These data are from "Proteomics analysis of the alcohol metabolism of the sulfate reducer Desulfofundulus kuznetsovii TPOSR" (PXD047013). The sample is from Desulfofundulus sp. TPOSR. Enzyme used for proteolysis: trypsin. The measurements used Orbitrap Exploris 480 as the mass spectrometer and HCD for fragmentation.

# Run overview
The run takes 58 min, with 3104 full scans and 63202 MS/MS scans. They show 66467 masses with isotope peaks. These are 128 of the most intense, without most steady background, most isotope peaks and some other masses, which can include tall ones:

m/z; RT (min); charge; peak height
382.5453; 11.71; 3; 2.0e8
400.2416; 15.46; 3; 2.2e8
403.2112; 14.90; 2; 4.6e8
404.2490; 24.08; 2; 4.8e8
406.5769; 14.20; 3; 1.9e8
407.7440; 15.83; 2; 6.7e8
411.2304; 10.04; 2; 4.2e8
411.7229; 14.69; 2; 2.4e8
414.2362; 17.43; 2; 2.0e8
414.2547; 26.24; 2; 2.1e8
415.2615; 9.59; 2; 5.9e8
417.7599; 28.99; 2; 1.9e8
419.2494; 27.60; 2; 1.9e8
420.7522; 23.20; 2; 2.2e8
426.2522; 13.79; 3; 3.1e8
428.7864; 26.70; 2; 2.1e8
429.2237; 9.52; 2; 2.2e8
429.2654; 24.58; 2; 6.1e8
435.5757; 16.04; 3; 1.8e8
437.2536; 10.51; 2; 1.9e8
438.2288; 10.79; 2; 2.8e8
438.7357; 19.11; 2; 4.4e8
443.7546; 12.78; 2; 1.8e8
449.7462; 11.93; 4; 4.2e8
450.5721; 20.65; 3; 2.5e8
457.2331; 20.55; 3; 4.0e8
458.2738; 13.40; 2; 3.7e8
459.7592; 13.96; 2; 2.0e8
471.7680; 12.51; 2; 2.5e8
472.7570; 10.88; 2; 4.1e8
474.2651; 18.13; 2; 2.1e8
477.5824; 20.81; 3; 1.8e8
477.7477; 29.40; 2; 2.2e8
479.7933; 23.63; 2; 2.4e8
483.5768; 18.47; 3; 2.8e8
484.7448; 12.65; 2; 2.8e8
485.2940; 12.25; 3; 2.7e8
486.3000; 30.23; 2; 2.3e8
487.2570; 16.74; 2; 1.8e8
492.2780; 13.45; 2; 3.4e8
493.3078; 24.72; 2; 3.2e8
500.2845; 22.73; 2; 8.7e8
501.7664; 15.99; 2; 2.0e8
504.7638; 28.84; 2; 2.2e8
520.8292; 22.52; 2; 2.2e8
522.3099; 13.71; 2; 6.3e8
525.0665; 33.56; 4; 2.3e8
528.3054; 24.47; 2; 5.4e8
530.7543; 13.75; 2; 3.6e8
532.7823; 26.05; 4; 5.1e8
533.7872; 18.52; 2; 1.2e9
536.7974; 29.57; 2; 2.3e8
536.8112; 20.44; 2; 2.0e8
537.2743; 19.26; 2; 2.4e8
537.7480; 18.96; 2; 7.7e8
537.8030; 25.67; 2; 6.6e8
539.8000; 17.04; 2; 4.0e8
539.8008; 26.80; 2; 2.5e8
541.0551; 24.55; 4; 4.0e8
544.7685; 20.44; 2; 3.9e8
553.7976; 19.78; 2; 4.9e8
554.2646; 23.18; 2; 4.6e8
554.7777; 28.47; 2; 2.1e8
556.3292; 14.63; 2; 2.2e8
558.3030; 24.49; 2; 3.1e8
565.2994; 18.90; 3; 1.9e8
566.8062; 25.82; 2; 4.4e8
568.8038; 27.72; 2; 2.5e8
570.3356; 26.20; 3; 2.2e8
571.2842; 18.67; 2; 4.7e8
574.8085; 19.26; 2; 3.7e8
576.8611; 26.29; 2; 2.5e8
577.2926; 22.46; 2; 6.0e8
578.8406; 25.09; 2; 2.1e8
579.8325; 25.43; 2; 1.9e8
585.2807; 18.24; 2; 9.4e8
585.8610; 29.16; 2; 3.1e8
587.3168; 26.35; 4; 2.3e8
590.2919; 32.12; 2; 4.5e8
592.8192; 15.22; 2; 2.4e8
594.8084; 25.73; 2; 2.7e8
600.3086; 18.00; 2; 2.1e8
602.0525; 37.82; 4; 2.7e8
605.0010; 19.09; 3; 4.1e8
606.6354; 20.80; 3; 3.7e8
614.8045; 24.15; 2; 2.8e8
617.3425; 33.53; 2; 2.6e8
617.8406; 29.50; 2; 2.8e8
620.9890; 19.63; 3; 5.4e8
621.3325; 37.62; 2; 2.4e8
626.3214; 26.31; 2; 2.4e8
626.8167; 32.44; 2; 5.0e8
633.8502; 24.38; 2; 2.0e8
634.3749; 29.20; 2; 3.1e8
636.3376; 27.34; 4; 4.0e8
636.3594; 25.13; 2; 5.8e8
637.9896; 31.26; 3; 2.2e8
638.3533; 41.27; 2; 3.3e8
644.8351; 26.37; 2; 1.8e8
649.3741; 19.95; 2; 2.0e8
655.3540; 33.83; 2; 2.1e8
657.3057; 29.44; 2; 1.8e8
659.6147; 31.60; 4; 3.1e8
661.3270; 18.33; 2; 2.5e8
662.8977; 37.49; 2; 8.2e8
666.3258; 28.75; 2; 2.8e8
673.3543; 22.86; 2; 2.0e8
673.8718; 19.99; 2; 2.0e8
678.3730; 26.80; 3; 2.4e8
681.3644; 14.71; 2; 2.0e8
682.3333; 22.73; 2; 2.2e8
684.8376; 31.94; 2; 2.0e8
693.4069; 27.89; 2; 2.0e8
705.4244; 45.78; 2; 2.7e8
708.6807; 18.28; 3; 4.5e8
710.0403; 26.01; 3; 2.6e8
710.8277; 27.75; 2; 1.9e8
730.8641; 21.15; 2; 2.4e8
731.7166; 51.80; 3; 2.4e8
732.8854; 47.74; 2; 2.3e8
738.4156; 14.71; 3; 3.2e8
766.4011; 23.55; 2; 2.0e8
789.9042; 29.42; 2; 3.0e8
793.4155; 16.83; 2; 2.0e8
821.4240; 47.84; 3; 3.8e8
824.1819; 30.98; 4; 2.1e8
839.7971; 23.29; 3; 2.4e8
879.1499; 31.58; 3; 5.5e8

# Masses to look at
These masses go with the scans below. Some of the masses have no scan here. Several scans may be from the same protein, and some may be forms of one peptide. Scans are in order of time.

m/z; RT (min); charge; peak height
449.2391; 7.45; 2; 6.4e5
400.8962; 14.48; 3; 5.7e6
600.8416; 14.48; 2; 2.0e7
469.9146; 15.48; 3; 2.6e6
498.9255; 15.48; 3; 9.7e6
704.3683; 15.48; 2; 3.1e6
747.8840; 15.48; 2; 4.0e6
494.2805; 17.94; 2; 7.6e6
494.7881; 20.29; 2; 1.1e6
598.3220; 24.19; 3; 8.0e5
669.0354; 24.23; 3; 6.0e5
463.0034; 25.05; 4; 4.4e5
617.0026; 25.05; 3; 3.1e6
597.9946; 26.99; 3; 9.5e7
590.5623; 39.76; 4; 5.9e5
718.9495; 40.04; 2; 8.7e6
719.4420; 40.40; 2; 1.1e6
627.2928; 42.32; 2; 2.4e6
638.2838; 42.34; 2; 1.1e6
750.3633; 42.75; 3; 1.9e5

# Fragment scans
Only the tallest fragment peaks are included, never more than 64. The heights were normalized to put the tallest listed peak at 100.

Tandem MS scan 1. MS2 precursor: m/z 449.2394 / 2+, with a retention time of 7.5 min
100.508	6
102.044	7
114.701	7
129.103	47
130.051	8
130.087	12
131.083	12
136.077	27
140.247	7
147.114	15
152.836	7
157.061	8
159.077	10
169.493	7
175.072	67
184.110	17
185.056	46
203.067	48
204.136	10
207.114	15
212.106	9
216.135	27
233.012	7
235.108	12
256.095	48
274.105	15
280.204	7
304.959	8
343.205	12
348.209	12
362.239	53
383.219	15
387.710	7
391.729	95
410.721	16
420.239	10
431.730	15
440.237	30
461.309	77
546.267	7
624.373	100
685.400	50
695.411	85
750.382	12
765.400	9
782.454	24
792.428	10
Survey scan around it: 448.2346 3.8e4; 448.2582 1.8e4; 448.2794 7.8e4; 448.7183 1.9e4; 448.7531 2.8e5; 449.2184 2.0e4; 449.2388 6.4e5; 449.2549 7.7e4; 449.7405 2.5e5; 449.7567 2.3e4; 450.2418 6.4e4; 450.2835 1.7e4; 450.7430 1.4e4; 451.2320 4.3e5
Fragment assignments:
- 147.114: y1 +K
- 362.239: y3 +SK
- 461.309: y4 +V
- 624.373: y5 +Y
- 695.411: y6 +A
- 348.209: y6(2+)
- 782.454: y7 +S
- 391.729: y7(2+)
- 203.067: b2 +DS
- 274.105: b3 +A
- 129.103: y1-H2O
- 130.087: y1-NH3
- 185.056: b2-H2O
- 256.095: b3-H2O
- 175.072: a2
- 440.237: parent-H2O(2+)
- 131.083: internal SA-CO
- 159.077: internal SA
- 207.114: internal AY-CO
- 216.135: internal SK
- 235.108: internal AY
- 136.077: Imm-Y
Candidates:
  DSAYVSKK, 0.99

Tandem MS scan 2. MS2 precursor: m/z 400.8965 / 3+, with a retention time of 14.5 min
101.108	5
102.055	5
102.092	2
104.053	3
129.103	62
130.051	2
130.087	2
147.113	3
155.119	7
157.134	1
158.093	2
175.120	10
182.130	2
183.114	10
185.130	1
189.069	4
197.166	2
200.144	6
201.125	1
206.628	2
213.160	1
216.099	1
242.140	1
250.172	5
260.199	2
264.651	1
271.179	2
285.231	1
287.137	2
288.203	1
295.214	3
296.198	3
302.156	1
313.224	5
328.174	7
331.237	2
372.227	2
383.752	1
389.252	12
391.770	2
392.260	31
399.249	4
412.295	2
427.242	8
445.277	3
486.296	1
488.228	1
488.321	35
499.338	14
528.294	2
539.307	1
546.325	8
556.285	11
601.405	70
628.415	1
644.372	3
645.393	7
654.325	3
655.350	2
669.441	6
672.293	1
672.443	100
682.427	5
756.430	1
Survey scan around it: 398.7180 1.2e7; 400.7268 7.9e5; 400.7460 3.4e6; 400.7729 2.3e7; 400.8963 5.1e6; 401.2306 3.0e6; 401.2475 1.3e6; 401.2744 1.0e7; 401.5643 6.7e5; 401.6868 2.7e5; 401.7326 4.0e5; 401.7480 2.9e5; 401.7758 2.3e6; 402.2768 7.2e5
Fragment assignments:
- 147.113: y1 +K
- 260.199: y2 +L
- 331.237: y3 +A
- 445.277: y4 +N
- 546.325: y5 +T
- 645.393: y6 +V
- 328.174: b3 +GRN
- 427.242: b4 +V
- 556.285: b5 +E
- 655.350: b6 +V
- 129.103: y1-H2O
- 130.087: y1-NH3
- 756.430: y7-H2O
- 399.249: a4
- 101.108: Imm-K
- 102.055: Imm-E
Candidates:
  GRNVEVTNALK, 0.90
Further peaks fit a co-eluting peptide: KAIVTLR/2 at m/z 400.77, with y1 175.120, y2 288.203, b3 313.224, y3 389.252, b4 412.295, y4 488.321, y5 601.405, y6 672.443

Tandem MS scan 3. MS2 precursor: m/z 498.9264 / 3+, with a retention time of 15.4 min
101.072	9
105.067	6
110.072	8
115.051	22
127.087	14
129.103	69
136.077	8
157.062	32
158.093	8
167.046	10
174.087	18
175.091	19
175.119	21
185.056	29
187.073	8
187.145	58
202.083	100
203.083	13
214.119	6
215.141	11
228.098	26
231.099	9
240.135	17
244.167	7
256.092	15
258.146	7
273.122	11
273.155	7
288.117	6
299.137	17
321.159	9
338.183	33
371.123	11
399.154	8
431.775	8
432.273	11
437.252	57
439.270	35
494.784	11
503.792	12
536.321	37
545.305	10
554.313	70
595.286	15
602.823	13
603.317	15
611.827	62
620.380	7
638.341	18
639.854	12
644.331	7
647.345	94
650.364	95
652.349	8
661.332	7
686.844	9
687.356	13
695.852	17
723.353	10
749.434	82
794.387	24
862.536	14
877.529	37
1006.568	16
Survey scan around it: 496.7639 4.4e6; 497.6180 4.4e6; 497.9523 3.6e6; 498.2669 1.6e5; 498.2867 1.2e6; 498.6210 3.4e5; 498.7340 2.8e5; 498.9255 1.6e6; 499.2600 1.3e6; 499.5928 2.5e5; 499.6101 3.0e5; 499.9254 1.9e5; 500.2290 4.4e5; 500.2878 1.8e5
Fragment assignments:
- 175.119: y1 +R
- 338.183: y2 +Y
- 437.252: y3 +V
- 536.321: y4 +V
- 650.364: y5 +N
- 749.434: y6 +V
- 877.529: y7 +K
- 439.270: y7(2+)
- 1006.568: y8 +E
- 503.792: y8(2+)
- 554.313: y9(2+) +T
- 611.827: y10(2+) +D
- 647.345: y11(2+) +A
- 202.083: b2 +SN
- 273.122: b3 +A
- 158.093: y1-NH3
- 321.159: y2-NH3
- 494.784: y8-H2O(2+)
- 545.305: y9-H2O(2+)
- 602.823: y10-H2O(2+)
- 603.317: y10-NH3(2+)
- 638.341: y11-H2O(2+)
- 695.852: y12-NH3(2+)
- 185.056: b2-NH3
- 256.092: b3-NH3
- 371.123: b4-NH3
- 174.087: a2
- 187.073: internal AD
- 214.119: internal VN
- 231.099: internal TE
- 240.135: internal EK-H2O
- 258.146: internal EK
- 136.077: Imm-Y
Candidates:
  SNADTEKVNVVYR, 0.99

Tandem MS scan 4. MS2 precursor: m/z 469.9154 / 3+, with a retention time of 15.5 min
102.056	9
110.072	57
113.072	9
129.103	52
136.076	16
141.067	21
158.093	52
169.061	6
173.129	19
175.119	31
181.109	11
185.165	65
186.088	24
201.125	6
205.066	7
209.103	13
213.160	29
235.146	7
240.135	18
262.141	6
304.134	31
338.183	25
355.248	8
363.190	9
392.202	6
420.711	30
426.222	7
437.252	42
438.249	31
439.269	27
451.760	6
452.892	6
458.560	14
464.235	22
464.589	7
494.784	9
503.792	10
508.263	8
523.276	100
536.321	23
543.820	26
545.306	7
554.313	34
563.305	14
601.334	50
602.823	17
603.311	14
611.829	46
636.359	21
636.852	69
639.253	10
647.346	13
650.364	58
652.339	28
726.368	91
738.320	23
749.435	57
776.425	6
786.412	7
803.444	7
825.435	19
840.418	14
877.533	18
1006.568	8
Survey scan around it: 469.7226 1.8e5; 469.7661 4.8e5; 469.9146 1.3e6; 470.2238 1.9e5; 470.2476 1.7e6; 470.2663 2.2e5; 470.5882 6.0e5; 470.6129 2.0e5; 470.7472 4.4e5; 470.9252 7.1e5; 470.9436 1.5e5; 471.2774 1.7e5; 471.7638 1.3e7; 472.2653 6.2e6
Compared with scan 3, this peptide measures about 87.03 Da lighter. The two peak together, so the shorter may have broken off the longer in the ion source. Recurring here: that scan's y6, y7, y7(2+), y8, y8(2+), y9(2+), y10(2+) and y11(2+). Shifted by that mass: that scan's b3 to 186.088 (b2 here).
Fragment assignments:
- 175.119: y1 +R
- 338.183: y2 +Y
- 437.252: y3 +V
- 536.321: y4 +V
- 650.364: y5 +N
- 749.435: y6 +V
- 877.533: y7 +K
- 439.269: y7(2+)
- 1006.568: y8 +E
- 503.792: y8(2+)
- 554.313: y9(2+) +T
- 611.829: y10(2+) +D
- 647.346: y11(2+) +A
- 186.088: b2 +NA
- 494.784: y8-H2O(2+)
- 545.306: y9-H2O(2+)
- 602.823: y10-H2O(2+)
- 603.311: y10-NH3(2+)
- 169.061: b2-NH3
- 158.093: a2
- 464.235: parent-NH3(3+)
- 102.056: Imm-E
- 136.076: Imm-Y
Candidates:
  NADTEKVNVVYR, 0.99

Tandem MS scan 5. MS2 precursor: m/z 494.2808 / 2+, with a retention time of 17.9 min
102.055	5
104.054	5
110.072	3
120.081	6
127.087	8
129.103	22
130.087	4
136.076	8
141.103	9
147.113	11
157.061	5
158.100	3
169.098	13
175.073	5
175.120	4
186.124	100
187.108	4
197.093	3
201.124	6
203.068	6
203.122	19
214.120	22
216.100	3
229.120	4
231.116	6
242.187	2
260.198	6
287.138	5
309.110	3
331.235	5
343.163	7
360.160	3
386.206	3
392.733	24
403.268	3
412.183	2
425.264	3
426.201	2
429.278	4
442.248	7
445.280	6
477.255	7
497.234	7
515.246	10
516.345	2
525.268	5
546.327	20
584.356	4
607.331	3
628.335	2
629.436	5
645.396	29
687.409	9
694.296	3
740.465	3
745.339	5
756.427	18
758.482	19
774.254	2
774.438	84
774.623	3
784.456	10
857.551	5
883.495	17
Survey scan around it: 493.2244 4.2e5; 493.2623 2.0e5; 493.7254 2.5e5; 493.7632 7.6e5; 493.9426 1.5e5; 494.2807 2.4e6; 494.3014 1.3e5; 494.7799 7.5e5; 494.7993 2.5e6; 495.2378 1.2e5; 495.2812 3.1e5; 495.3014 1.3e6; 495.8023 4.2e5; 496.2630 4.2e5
Against scan 2, the neutral mass is about 213.12 Da lighter. Shared peaks include that scan's y1, y2, y3, y4, y5 and y6. Shifted by that mass: that scan's b4 to 214.120 (b2 here), b5 to 343.163 (b3 here).
Fragment assignments:
- 147.113: y1 +K
- 260.198: y2 +L
- 331.235: y3 +A
- 445.280: y4 +N
- 546.327: y5 +T
- 645.396: y6 +V
- 774.438: y7 +E
- 214.120: b2 +NV
- 343.163: b3 +E
- 129.103: y1-H2O
- 130.087: y1-NH3
- 242.187: y2-H2O
- 756.427: y7-H2O
- 197.093: b2-NH3
- 525.268: b5-H2O
- 186.124: a2
- 201.124: internal VT
- 216.100: internal TN
- 229.120: internal VE
- 287.138: internal TNA
- 386.206: internal VTNA
- 102.055: Imm-E
Candidates:
  NVEVTNALK, 0.99
Further peaks fit a co-eluting peptide: MVELLKQK/2 at m/z 494.80, with b2 231.116, b3 360.160, y3 403.268, y5 629.436, y6 758.482, y7 857.551

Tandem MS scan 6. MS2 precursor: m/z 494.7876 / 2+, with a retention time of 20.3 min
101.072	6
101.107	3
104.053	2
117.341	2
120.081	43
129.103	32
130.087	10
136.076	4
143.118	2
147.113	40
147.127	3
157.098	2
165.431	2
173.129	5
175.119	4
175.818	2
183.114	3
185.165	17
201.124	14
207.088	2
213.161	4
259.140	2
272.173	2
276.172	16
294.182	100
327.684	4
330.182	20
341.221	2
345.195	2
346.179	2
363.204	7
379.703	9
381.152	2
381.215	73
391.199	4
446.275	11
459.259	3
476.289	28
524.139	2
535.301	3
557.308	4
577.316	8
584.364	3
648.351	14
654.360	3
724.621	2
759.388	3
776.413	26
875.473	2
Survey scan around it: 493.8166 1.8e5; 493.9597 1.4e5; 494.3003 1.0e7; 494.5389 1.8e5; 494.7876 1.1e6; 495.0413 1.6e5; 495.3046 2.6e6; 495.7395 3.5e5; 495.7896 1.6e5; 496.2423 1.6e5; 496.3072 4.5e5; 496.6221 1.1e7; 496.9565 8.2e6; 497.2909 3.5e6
Fragment assignments:
- 175.119: y1 +R
- 276.172: y2 +T
- 446.275: y4 +GI
- 577.316: y5 +M
- 648.351: y6 +A
- 776.413: y7 +Q
- 875.473: y8 +V
- 213.161: b2 +LV
- 341.221: b3 +Q
- 259.140: y2-NH3
- 759.388: y7-NH3
- 379.703: y7-H2O(2+)
- 185.165: a2
- 101.072: Imm-Q
- 104.053: Imm-M
Candidates:
  LVQAMGITR, 0.99

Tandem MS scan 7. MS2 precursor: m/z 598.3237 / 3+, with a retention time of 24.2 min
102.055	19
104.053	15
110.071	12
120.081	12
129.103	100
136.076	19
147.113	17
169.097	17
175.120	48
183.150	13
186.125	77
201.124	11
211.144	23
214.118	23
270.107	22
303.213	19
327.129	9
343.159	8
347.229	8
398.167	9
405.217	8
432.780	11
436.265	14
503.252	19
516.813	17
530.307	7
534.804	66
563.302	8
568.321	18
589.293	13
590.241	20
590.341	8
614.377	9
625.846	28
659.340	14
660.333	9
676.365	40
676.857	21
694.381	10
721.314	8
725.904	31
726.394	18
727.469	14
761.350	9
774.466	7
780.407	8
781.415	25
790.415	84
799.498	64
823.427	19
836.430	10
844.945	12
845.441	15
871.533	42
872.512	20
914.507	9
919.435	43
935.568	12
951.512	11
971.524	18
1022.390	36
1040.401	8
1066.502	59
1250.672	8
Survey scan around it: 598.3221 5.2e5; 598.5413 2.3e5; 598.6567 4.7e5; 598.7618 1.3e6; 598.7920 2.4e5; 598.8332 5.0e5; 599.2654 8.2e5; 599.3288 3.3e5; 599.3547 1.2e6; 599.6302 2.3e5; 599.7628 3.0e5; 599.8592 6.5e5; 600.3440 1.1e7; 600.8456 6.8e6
Compared with scan 5, this peptide measures about 805.40 Da heavier. Recurring here: that scan's b2 and b3. Shifted by that mass: that scan's y4 to 1250.672 (y10 here).
Fragment assignments:
- 175.120: y1 +R
- 303.213: y2 +K
- 694.381: y5 +YVE
- 823.427: y6 +E
- 951.512: y7 +K
- 568.321: y9(2+) +AL
- 1250.672: y10 +N[+0.9840]
- 625.846: y10(2+)
- 676.365: y11(2+) +T
- 725.904: y12(2+) +V
- 790.415: y13(2+) +E
- 214.118: b2 +NV
- 343.159: b3 +E
- 781.415: y13-H2O(2+)
- 186.125: a2
- 102.055: Imm-E
- 136.076: Imm-Y
Candidates:
  NVEVTN[+0.9840]ALKEYVEKR, 0.99

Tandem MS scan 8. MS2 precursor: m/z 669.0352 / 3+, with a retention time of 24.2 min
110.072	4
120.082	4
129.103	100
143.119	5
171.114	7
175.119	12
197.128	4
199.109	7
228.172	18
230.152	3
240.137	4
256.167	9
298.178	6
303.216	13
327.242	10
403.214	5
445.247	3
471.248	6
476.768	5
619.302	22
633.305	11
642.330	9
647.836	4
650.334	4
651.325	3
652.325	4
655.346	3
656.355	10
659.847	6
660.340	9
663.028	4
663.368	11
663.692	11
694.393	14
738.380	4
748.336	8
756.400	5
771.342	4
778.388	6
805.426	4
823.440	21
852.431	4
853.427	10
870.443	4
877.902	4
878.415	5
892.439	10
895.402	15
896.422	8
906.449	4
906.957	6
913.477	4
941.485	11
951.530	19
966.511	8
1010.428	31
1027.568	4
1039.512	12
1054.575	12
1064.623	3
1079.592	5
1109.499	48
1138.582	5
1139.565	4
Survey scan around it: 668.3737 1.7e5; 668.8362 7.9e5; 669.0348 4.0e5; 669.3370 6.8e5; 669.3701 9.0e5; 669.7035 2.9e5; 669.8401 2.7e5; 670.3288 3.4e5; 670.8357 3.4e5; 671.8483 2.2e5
Compared with scan 2, this peptide measures about 804.42 Da heavier. Recurring here: that scan's b6. Moved by the same mass: scan 2's y1 to 951.530 (y7 here), y2 to 1064.623 (y8 here).
Fragment assignments:
- 175.119: y1 +R
- 303.216: y2 +K
- 694.393: y5 +YVE
- 823.440: y6 +E
- 951.530: y7 +K
- 1064.623: y8 +L
- 655.346: b6
- 756.400: b7 +T
- 870.443: b8 +N
- 941.485: b9 +A
- 471.248: b9(2+)
- 1054.575: b10 +L
- 656.355: b12(2+) +KE
- 805.426: y6-H2O
- 403.214: y6-H2O(2+)
- 738.380: b7-H2O
- 852.431: b8-H2O
- 853.427: b8-NH3
- 647.836: b12-NH3(2+)
- 663.028: parent-H2O(3+)
- 663.368: parent-NH3(3+)
Candidates:
  GRNVEVTNALKEYVEKR, 0.99
Further peaks fit a co-eluting peptide: VKVDFDTEMPR/2 at m/z 668.84, with b2 228.172, b3 327.242, y5 633.305, y6 748.336, y7 895.402, y8 1010.428, y9 1109.499

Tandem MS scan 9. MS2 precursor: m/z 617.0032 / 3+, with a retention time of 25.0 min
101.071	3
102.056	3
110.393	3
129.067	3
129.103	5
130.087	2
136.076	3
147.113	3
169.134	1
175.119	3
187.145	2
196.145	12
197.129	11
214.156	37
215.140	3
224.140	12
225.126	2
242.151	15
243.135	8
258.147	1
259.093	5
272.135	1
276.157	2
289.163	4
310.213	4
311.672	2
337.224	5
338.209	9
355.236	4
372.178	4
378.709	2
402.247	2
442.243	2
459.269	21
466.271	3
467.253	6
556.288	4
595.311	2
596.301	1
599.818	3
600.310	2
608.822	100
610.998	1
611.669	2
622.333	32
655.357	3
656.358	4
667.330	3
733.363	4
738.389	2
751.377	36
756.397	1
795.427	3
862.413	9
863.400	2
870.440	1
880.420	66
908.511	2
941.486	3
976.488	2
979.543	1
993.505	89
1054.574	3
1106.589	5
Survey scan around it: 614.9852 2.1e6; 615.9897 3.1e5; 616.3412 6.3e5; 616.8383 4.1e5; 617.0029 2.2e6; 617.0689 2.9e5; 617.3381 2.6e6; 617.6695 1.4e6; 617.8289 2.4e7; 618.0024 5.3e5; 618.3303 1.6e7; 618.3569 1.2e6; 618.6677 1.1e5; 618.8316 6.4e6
Compared with scan 8, the neutral mass is about 156.10 Da lighter. Shared peaks include that scan's b6, b7, b8, b9, b10 and b12(2+). Shifted by that mass: that scan's y6 to 667.330 (y5 here), y7 to 795.427 (y6 here), y8 to 908.511 (y7 here).
Fragment assignments:
- 147.113: y1 +K
- 276.157: y2 +E
- 667.330: y5 +EYV
- 795.427: y6 +K
- 908.511: y7 +L
- 979.543: y8 +A
- 556.288: b5
- 655.357: b6 +V
- 756.397: b7 +T
- 378.709: b7(2+)
- 870.440: b8 +N
- 941.486: b9 +A
- 1054.574: b10 +L
- 656.358: b12(2+) +KE
- 129.103: y1-H2O
- 130.087: y1-NH3
- 258.147: y2-H2O
- 738.389: b7-H2O
- 610.998: parent-H2O(3+)
- 102.056: Imm-E
- 136.076: Imm-Y
Candidates:
  GRNVEVTNALKEYVEK, 0.90

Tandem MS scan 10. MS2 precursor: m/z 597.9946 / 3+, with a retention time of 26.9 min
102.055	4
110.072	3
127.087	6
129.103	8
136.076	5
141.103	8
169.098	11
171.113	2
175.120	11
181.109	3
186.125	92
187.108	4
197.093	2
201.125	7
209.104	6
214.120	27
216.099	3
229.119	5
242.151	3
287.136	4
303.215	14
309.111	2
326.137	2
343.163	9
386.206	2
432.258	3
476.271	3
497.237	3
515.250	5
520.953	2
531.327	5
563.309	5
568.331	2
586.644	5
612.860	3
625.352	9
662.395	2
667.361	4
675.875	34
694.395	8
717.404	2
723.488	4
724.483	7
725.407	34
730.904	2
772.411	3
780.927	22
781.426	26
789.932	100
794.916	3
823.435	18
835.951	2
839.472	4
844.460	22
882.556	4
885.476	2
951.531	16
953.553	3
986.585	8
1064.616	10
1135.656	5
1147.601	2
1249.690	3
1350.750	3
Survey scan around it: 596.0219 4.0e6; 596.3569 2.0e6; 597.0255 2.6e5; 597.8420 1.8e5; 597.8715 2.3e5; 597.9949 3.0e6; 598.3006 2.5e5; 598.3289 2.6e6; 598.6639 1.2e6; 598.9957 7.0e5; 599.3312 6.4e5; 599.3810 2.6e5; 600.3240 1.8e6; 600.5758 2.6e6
Compared with scan 7, the neutral mass is about 0.99 Da lighter. Shared peaks include that scan's b2, b3, y1, y2, y5, y6, y7 and y9(2+). Moved by the same mass, divided by the ion's charge: that scan's y10 to 1249.690, y10(2+) to 625.352, y11(2+) to 675.875, y12(2+) to 725.407, y13(2+) to 789.932.
Fragment assignments:
- 175.120: y1 +R
- 303.215: y2 +K
- 432.258: y3 +E
- 531.327: y4 +V
- 694.395: y5 +Y
- 823.435: y6 +E
- 951.531: y7 +K
- 476.271: y7(2+)
- 1064.616: y8 +L
- 1135.656: y9 +A
- 568.331: y9(2+)
- 1249.690: y10 +N
- 625.352: y10(2+)
- 1350.750: y11 +T
- 675.875: y11(2+)
- 725.407: y12(2+) +V
- 789.932: y13(2+) +E
- 839.472: y14(2+) +V
- 214.120: b2 +NV
- 343.163: b3 +E
- 667.361: y11-NH3(2+)
- 780.927: y13-H2O(2+)
- 781.426: y13-NH3(2+)
- 197.093: b2-NH3
- 326.137: b3-NH3
- 186.125: a2
- 201.125: internal VT
- 216.099: internal TN
- 229.119: internal VE
- 287.136: internal TNA
- 386.206: internal VTNA
- 102.055: Imm-E
- 136.076: Imm-Y
Candidates:
  NVEVTNALKEYVEKR, 0.99

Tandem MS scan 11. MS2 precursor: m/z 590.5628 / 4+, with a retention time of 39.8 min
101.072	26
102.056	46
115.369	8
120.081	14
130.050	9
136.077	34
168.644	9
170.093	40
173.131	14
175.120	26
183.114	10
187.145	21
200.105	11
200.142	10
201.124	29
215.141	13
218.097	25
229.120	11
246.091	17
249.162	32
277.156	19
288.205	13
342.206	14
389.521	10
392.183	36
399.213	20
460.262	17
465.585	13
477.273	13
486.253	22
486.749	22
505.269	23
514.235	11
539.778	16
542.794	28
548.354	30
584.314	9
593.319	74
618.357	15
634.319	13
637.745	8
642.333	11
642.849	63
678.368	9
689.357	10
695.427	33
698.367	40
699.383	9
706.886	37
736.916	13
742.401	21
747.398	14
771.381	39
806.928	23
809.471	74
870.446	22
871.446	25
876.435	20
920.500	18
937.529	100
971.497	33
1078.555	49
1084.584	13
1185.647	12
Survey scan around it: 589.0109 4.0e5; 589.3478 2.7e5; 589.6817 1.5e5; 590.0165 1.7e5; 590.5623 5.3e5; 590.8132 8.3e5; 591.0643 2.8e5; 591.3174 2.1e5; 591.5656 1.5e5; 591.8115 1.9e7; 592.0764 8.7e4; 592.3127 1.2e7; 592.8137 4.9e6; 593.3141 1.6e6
Fragment assignments:
- 175.120: y1 +R
- 399.213: y3 +SH
- 514.235: y4 +D
- 642.333: y5 +K
- 771.381: y6 +E
- 870.446: y7 +V
- 971.497: y8 +T
- 486.253: y8(2+)
- 1084.584: y9 +L
- 542.794: y9(2+)
- 1185.647: y10 +T
- 593.319: y10(2+)
- 642.849: y11(2+) +V
- 706.886: y12(2+) +Q
- 742.401: y13(2+) +A
- 806.928: y14(2+) +E
- 871.446: y15(2+) +E
- 277.156: b2 +YL
- 392.183: b3 +D
- 505.269: b4 +L
- 618.357: b5 +I
- 747.398: b6 +E
- 876.435: b7 +E
- 584.314: y10-H2O(2+)
- 698.367: y12-NH3(2+)
- 249.162: a2
- 477.273: a4
- 173.131: internal VT-CO
- 183.114: internal VT-H2O
- 187.145: internal TL-CO
- 200.105: internal AQ
- 201.124: internal VT
- 215.141: internal TL
- 229.120: internal LD
- 342.206: internal LDL
- 101.072: Imm-Q
- 102.056: Imm-E
- 136.077: Imm-Y
Candidates:
  YLDLIEEAQVTLTVEKDSHR, 0.99

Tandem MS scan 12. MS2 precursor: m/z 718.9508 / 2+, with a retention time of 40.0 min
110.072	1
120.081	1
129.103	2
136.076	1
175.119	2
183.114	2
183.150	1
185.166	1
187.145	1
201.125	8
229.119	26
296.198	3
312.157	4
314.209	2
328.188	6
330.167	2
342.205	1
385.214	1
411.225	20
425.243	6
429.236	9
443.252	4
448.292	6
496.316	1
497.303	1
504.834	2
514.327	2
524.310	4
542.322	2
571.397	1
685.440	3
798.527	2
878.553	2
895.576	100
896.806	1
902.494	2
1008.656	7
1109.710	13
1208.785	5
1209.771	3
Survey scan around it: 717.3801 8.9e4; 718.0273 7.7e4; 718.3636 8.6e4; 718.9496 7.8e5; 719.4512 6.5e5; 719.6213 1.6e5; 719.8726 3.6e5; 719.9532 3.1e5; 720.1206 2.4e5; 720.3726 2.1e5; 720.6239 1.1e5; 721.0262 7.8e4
Fragment assignments:
- 175.119: y1 +R
- 571.397: y5
- 685.440: y6 +N
- 798.527: y7 +I
- 895.576: y8 +P
- 448.292: y8(2+)
- 1008.656: y9 +I
- 504.834: y9(2+)
- 1109.710: y10 +T
- 1208.785: y11 +V
- 229.119: b2 +VE
- 328.188: b3 +V
- 429.236: b4 +T
- 542.322: b5 +I
- 878.553: y8-NH3
- 496.316: y9-NH3(2+)
- 411.225: b4-H2O
- 524.310: b5-H2O
- 201.125: a2
- 514.327: a5
- 296.198: internal VTI-H2O
- 312.157: internal EVT-H2O
- 314.209: internal VTI
- 330.167: internal EVT
- 443.252: internal EVTI
Candidates:
  VEVTIPINGIILR, 0.70
  VEVTIPLNGIILR, 0.30
The I/L forms fit the peaks equally well.

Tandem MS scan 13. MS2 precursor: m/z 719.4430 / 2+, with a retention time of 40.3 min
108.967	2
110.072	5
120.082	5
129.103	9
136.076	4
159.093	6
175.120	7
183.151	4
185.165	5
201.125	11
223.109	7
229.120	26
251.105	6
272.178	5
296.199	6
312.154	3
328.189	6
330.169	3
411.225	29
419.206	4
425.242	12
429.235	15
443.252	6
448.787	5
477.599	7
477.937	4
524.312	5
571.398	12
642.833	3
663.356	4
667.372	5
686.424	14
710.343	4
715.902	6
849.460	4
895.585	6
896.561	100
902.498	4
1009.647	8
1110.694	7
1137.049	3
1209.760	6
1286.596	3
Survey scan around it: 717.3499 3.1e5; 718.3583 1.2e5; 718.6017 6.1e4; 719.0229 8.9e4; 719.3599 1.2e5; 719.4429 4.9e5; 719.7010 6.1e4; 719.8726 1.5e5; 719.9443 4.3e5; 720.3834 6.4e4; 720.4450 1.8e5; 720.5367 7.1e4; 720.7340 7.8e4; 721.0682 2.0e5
Fragment assignments:
- 175.120: y1 +R
- 571.398: y5
- 686.424: y6 +N[+0.9840]
- 896.561: y8 +PI
- 448.787: y8(2+)
- 1009.647: y9 +I
- 1110.694: y10 +T
- 1209.760: y11 +V
- 229.120: b2 +VE
- 328.189: b3 +V
- 429.235: b4 +T
- 411.225: b4-H2O
- 524.312: b5-H2O
- 201.125: a2
- 330.169: internal EVT
- 443.252: internal EVTI
Candidates:
  VEVTIPIN[+0.9840]GIILR, 0.90
  VEVTIPLN[+0.9840]GIILR, 0.10
The I/L forms fit the peaks equally well.

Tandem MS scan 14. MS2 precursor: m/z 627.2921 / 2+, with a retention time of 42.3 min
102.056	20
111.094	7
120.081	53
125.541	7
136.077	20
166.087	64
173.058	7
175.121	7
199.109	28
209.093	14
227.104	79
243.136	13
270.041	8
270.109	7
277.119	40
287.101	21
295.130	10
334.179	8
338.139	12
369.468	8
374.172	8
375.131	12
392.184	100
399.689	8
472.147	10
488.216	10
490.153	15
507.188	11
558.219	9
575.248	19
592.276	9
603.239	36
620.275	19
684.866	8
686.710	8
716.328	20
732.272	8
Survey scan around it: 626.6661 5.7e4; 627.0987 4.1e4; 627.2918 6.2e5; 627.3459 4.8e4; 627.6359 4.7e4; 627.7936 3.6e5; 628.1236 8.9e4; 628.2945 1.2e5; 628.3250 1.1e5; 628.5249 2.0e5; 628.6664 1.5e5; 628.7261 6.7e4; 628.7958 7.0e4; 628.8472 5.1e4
Fragment assignments:
- 166.087: y1 +F
- 295.130: y2 +E
- 392.184: y3 +P
- 173.058: b2 +DG
- 287.101: b3 +N
- 507.188: b5 +YG
- 620.275: b6 +L
- 277.119: y2-H2O
- 374.172: y3-H2O
- 490.153: b5-NH3
- 603.239: b6-NH3
- 716.328: b7-NH3
- 592.276: a6
- 199.109: internal EP-CO
- 209.093: internal EP-H2O
- 227.104: internal EP
- 243.136: internal IE
- 334.179: internal YGL
- 102.056: Imm-E
- 120.081: Imm-F
- 136.077: Imm-Y
Candidates:
  DGNYGLIEPEF, 0.99

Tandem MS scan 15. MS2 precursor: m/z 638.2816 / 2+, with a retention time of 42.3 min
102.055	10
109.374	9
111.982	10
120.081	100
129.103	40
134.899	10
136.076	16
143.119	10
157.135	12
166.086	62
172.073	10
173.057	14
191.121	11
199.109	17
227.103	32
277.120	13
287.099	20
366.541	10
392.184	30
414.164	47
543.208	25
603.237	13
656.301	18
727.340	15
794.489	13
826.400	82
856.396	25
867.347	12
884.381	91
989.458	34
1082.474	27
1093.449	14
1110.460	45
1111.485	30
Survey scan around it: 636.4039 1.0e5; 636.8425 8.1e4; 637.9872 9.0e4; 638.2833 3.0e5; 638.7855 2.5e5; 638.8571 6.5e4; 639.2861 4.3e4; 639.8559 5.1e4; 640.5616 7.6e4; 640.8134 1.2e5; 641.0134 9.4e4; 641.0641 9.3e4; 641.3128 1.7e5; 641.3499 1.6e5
Compared with scan 14, this peptide measures about 21.98 Da heavier. Shared peaks include scan 14's b2, b3, y1 and y3.
Fragment assignments:
- 166.086: y1 +F
- 392.184: y3 +PE
- 543.208: y4 +E[+21.9819]
- 656.301: y5 +I
- 826.400: y7 +GL
- 989.458: y8 +Y
- 173.057: b2 +DG
- 287.099: b3 +N
- 884.381: b8
- 1110.460: b10 +PE
- 277.120: y2-H2O
- 603.237: b6-NH3
- 867.347: b8-NH3
- 1093.449: b10-NH3
- 1082.474: a10
- 172.073: internal GN
- 199.109: internal PE-CO
- 227.103: internal PE
- 102.055: Imm-E
- 120.081: Imm-F
- 136.076: Imm-Y
Candidates:
  DGNYGLIEPEF, carrying a sodium ion in place of a proton (+21.982 Da) at an undetermined site, 0.90

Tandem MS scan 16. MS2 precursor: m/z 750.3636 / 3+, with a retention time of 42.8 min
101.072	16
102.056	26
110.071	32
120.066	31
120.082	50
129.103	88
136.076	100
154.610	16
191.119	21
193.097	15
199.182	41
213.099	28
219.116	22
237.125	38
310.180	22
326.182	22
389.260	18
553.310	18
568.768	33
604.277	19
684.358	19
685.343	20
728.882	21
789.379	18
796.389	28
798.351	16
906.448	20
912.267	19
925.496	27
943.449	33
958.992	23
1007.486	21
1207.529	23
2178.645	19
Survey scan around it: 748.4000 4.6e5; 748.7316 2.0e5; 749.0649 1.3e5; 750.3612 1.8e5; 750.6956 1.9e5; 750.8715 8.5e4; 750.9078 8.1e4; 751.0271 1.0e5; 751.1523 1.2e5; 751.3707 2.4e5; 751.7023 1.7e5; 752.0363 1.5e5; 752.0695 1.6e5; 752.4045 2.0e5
Fragment assignments:
- 213.099: y2 +GH
- 326.182: y3 +L
- 553.310: y5 +NL
- 684.358: y6 +M
- 943.449: y8 +MQ
- 219.116: b2 +FA
- 1007.486: b9
- 568.768: b10(2+) +E
- 1207.529: b11 +A
- 604.277: b11(2+)
- 191.119: a2
- 101.072: Imm-Q
- 102.056: Imm-E
- 110.071: Imm-H
- 120.082: Imm-F
Candidates:
  FAMKPMSVDEAVMQMNLLGH, 0.90

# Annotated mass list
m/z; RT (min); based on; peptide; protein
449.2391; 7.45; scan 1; DSAYVSKK; Putative 3-methyladenine DNA glycosylase (A0A1M6F6G6)
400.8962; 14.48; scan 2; GRNVEVTNALK; hpf
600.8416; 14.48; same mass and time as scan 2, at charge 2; GRNVEVTNALK; hpf
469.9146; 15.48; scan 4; NADTEKVNVVYR; hpf
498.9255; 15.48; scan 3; SNADTEKVNVVYR; hpf
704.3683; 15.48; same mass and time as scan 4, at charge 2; NADTEKVNVVYR; hpf
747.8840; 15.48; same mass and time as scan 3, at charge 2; SNADTEKVNVVYR; hpf
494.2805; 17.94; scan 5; NVEVTNALK; hpf
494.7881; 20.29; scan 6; LVQAMGITR; Putative 3-methyladenine DNA glycosylase (A0A1M6F6G6)
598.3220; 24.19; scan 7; NVEVTN[+0.9840]ALKEYVEKR; hpf
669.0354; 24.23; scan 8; GRNVEVTNALKEYVEKR; hpf
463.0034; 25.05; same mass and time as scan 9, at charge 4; GRNVEVTNALKEYVEK; hpf
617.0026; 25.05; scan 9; GRNVEVTNALKEYVEK; hpf
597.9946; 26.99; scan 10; NVEVTNALKEYVEKR; hpf
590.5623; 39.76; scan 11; YLDLIEEAQVTLTVEKDSHR; hpf
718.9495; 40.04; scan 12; VEVTIPINGIILR (I or L uncertain); hpf
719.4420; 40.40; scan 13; VEVTIPIN[+0.9840]GIILR; hpf
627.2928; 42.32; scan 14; DGNYGLIEPEF; hpf
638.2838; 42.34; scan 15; DGNYGLIEPEF + a sodium ion in place of a proton (+21.982 Da) (site open); hpf
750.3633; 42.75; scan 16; FAMKPMSVDEAVMQMNLLGH; hpf

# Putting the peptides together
- Scans 1 and 6: 2 peptides of Putative 3-methyladenine DNA glycosylase (SAMN02745219_01379, A0A1M6F6G6, Desulfofundulus thermosubterraneus). These scans cover residues 137-145 and 191-198 of its 198 residues.
- Scans 2, 3, 4, 5, 7, 8, 9, 10, 11, 12, 13, 14, 15 and 16: 11 peptides of Ribosome hibernation promoting factor (hpf, A0A1M6BYM2, Desulfofundulus thermosubterraneus). These scans cover residues 7-23, 30-62, 123-142, 148-160 and 163-173 of its 173 residues.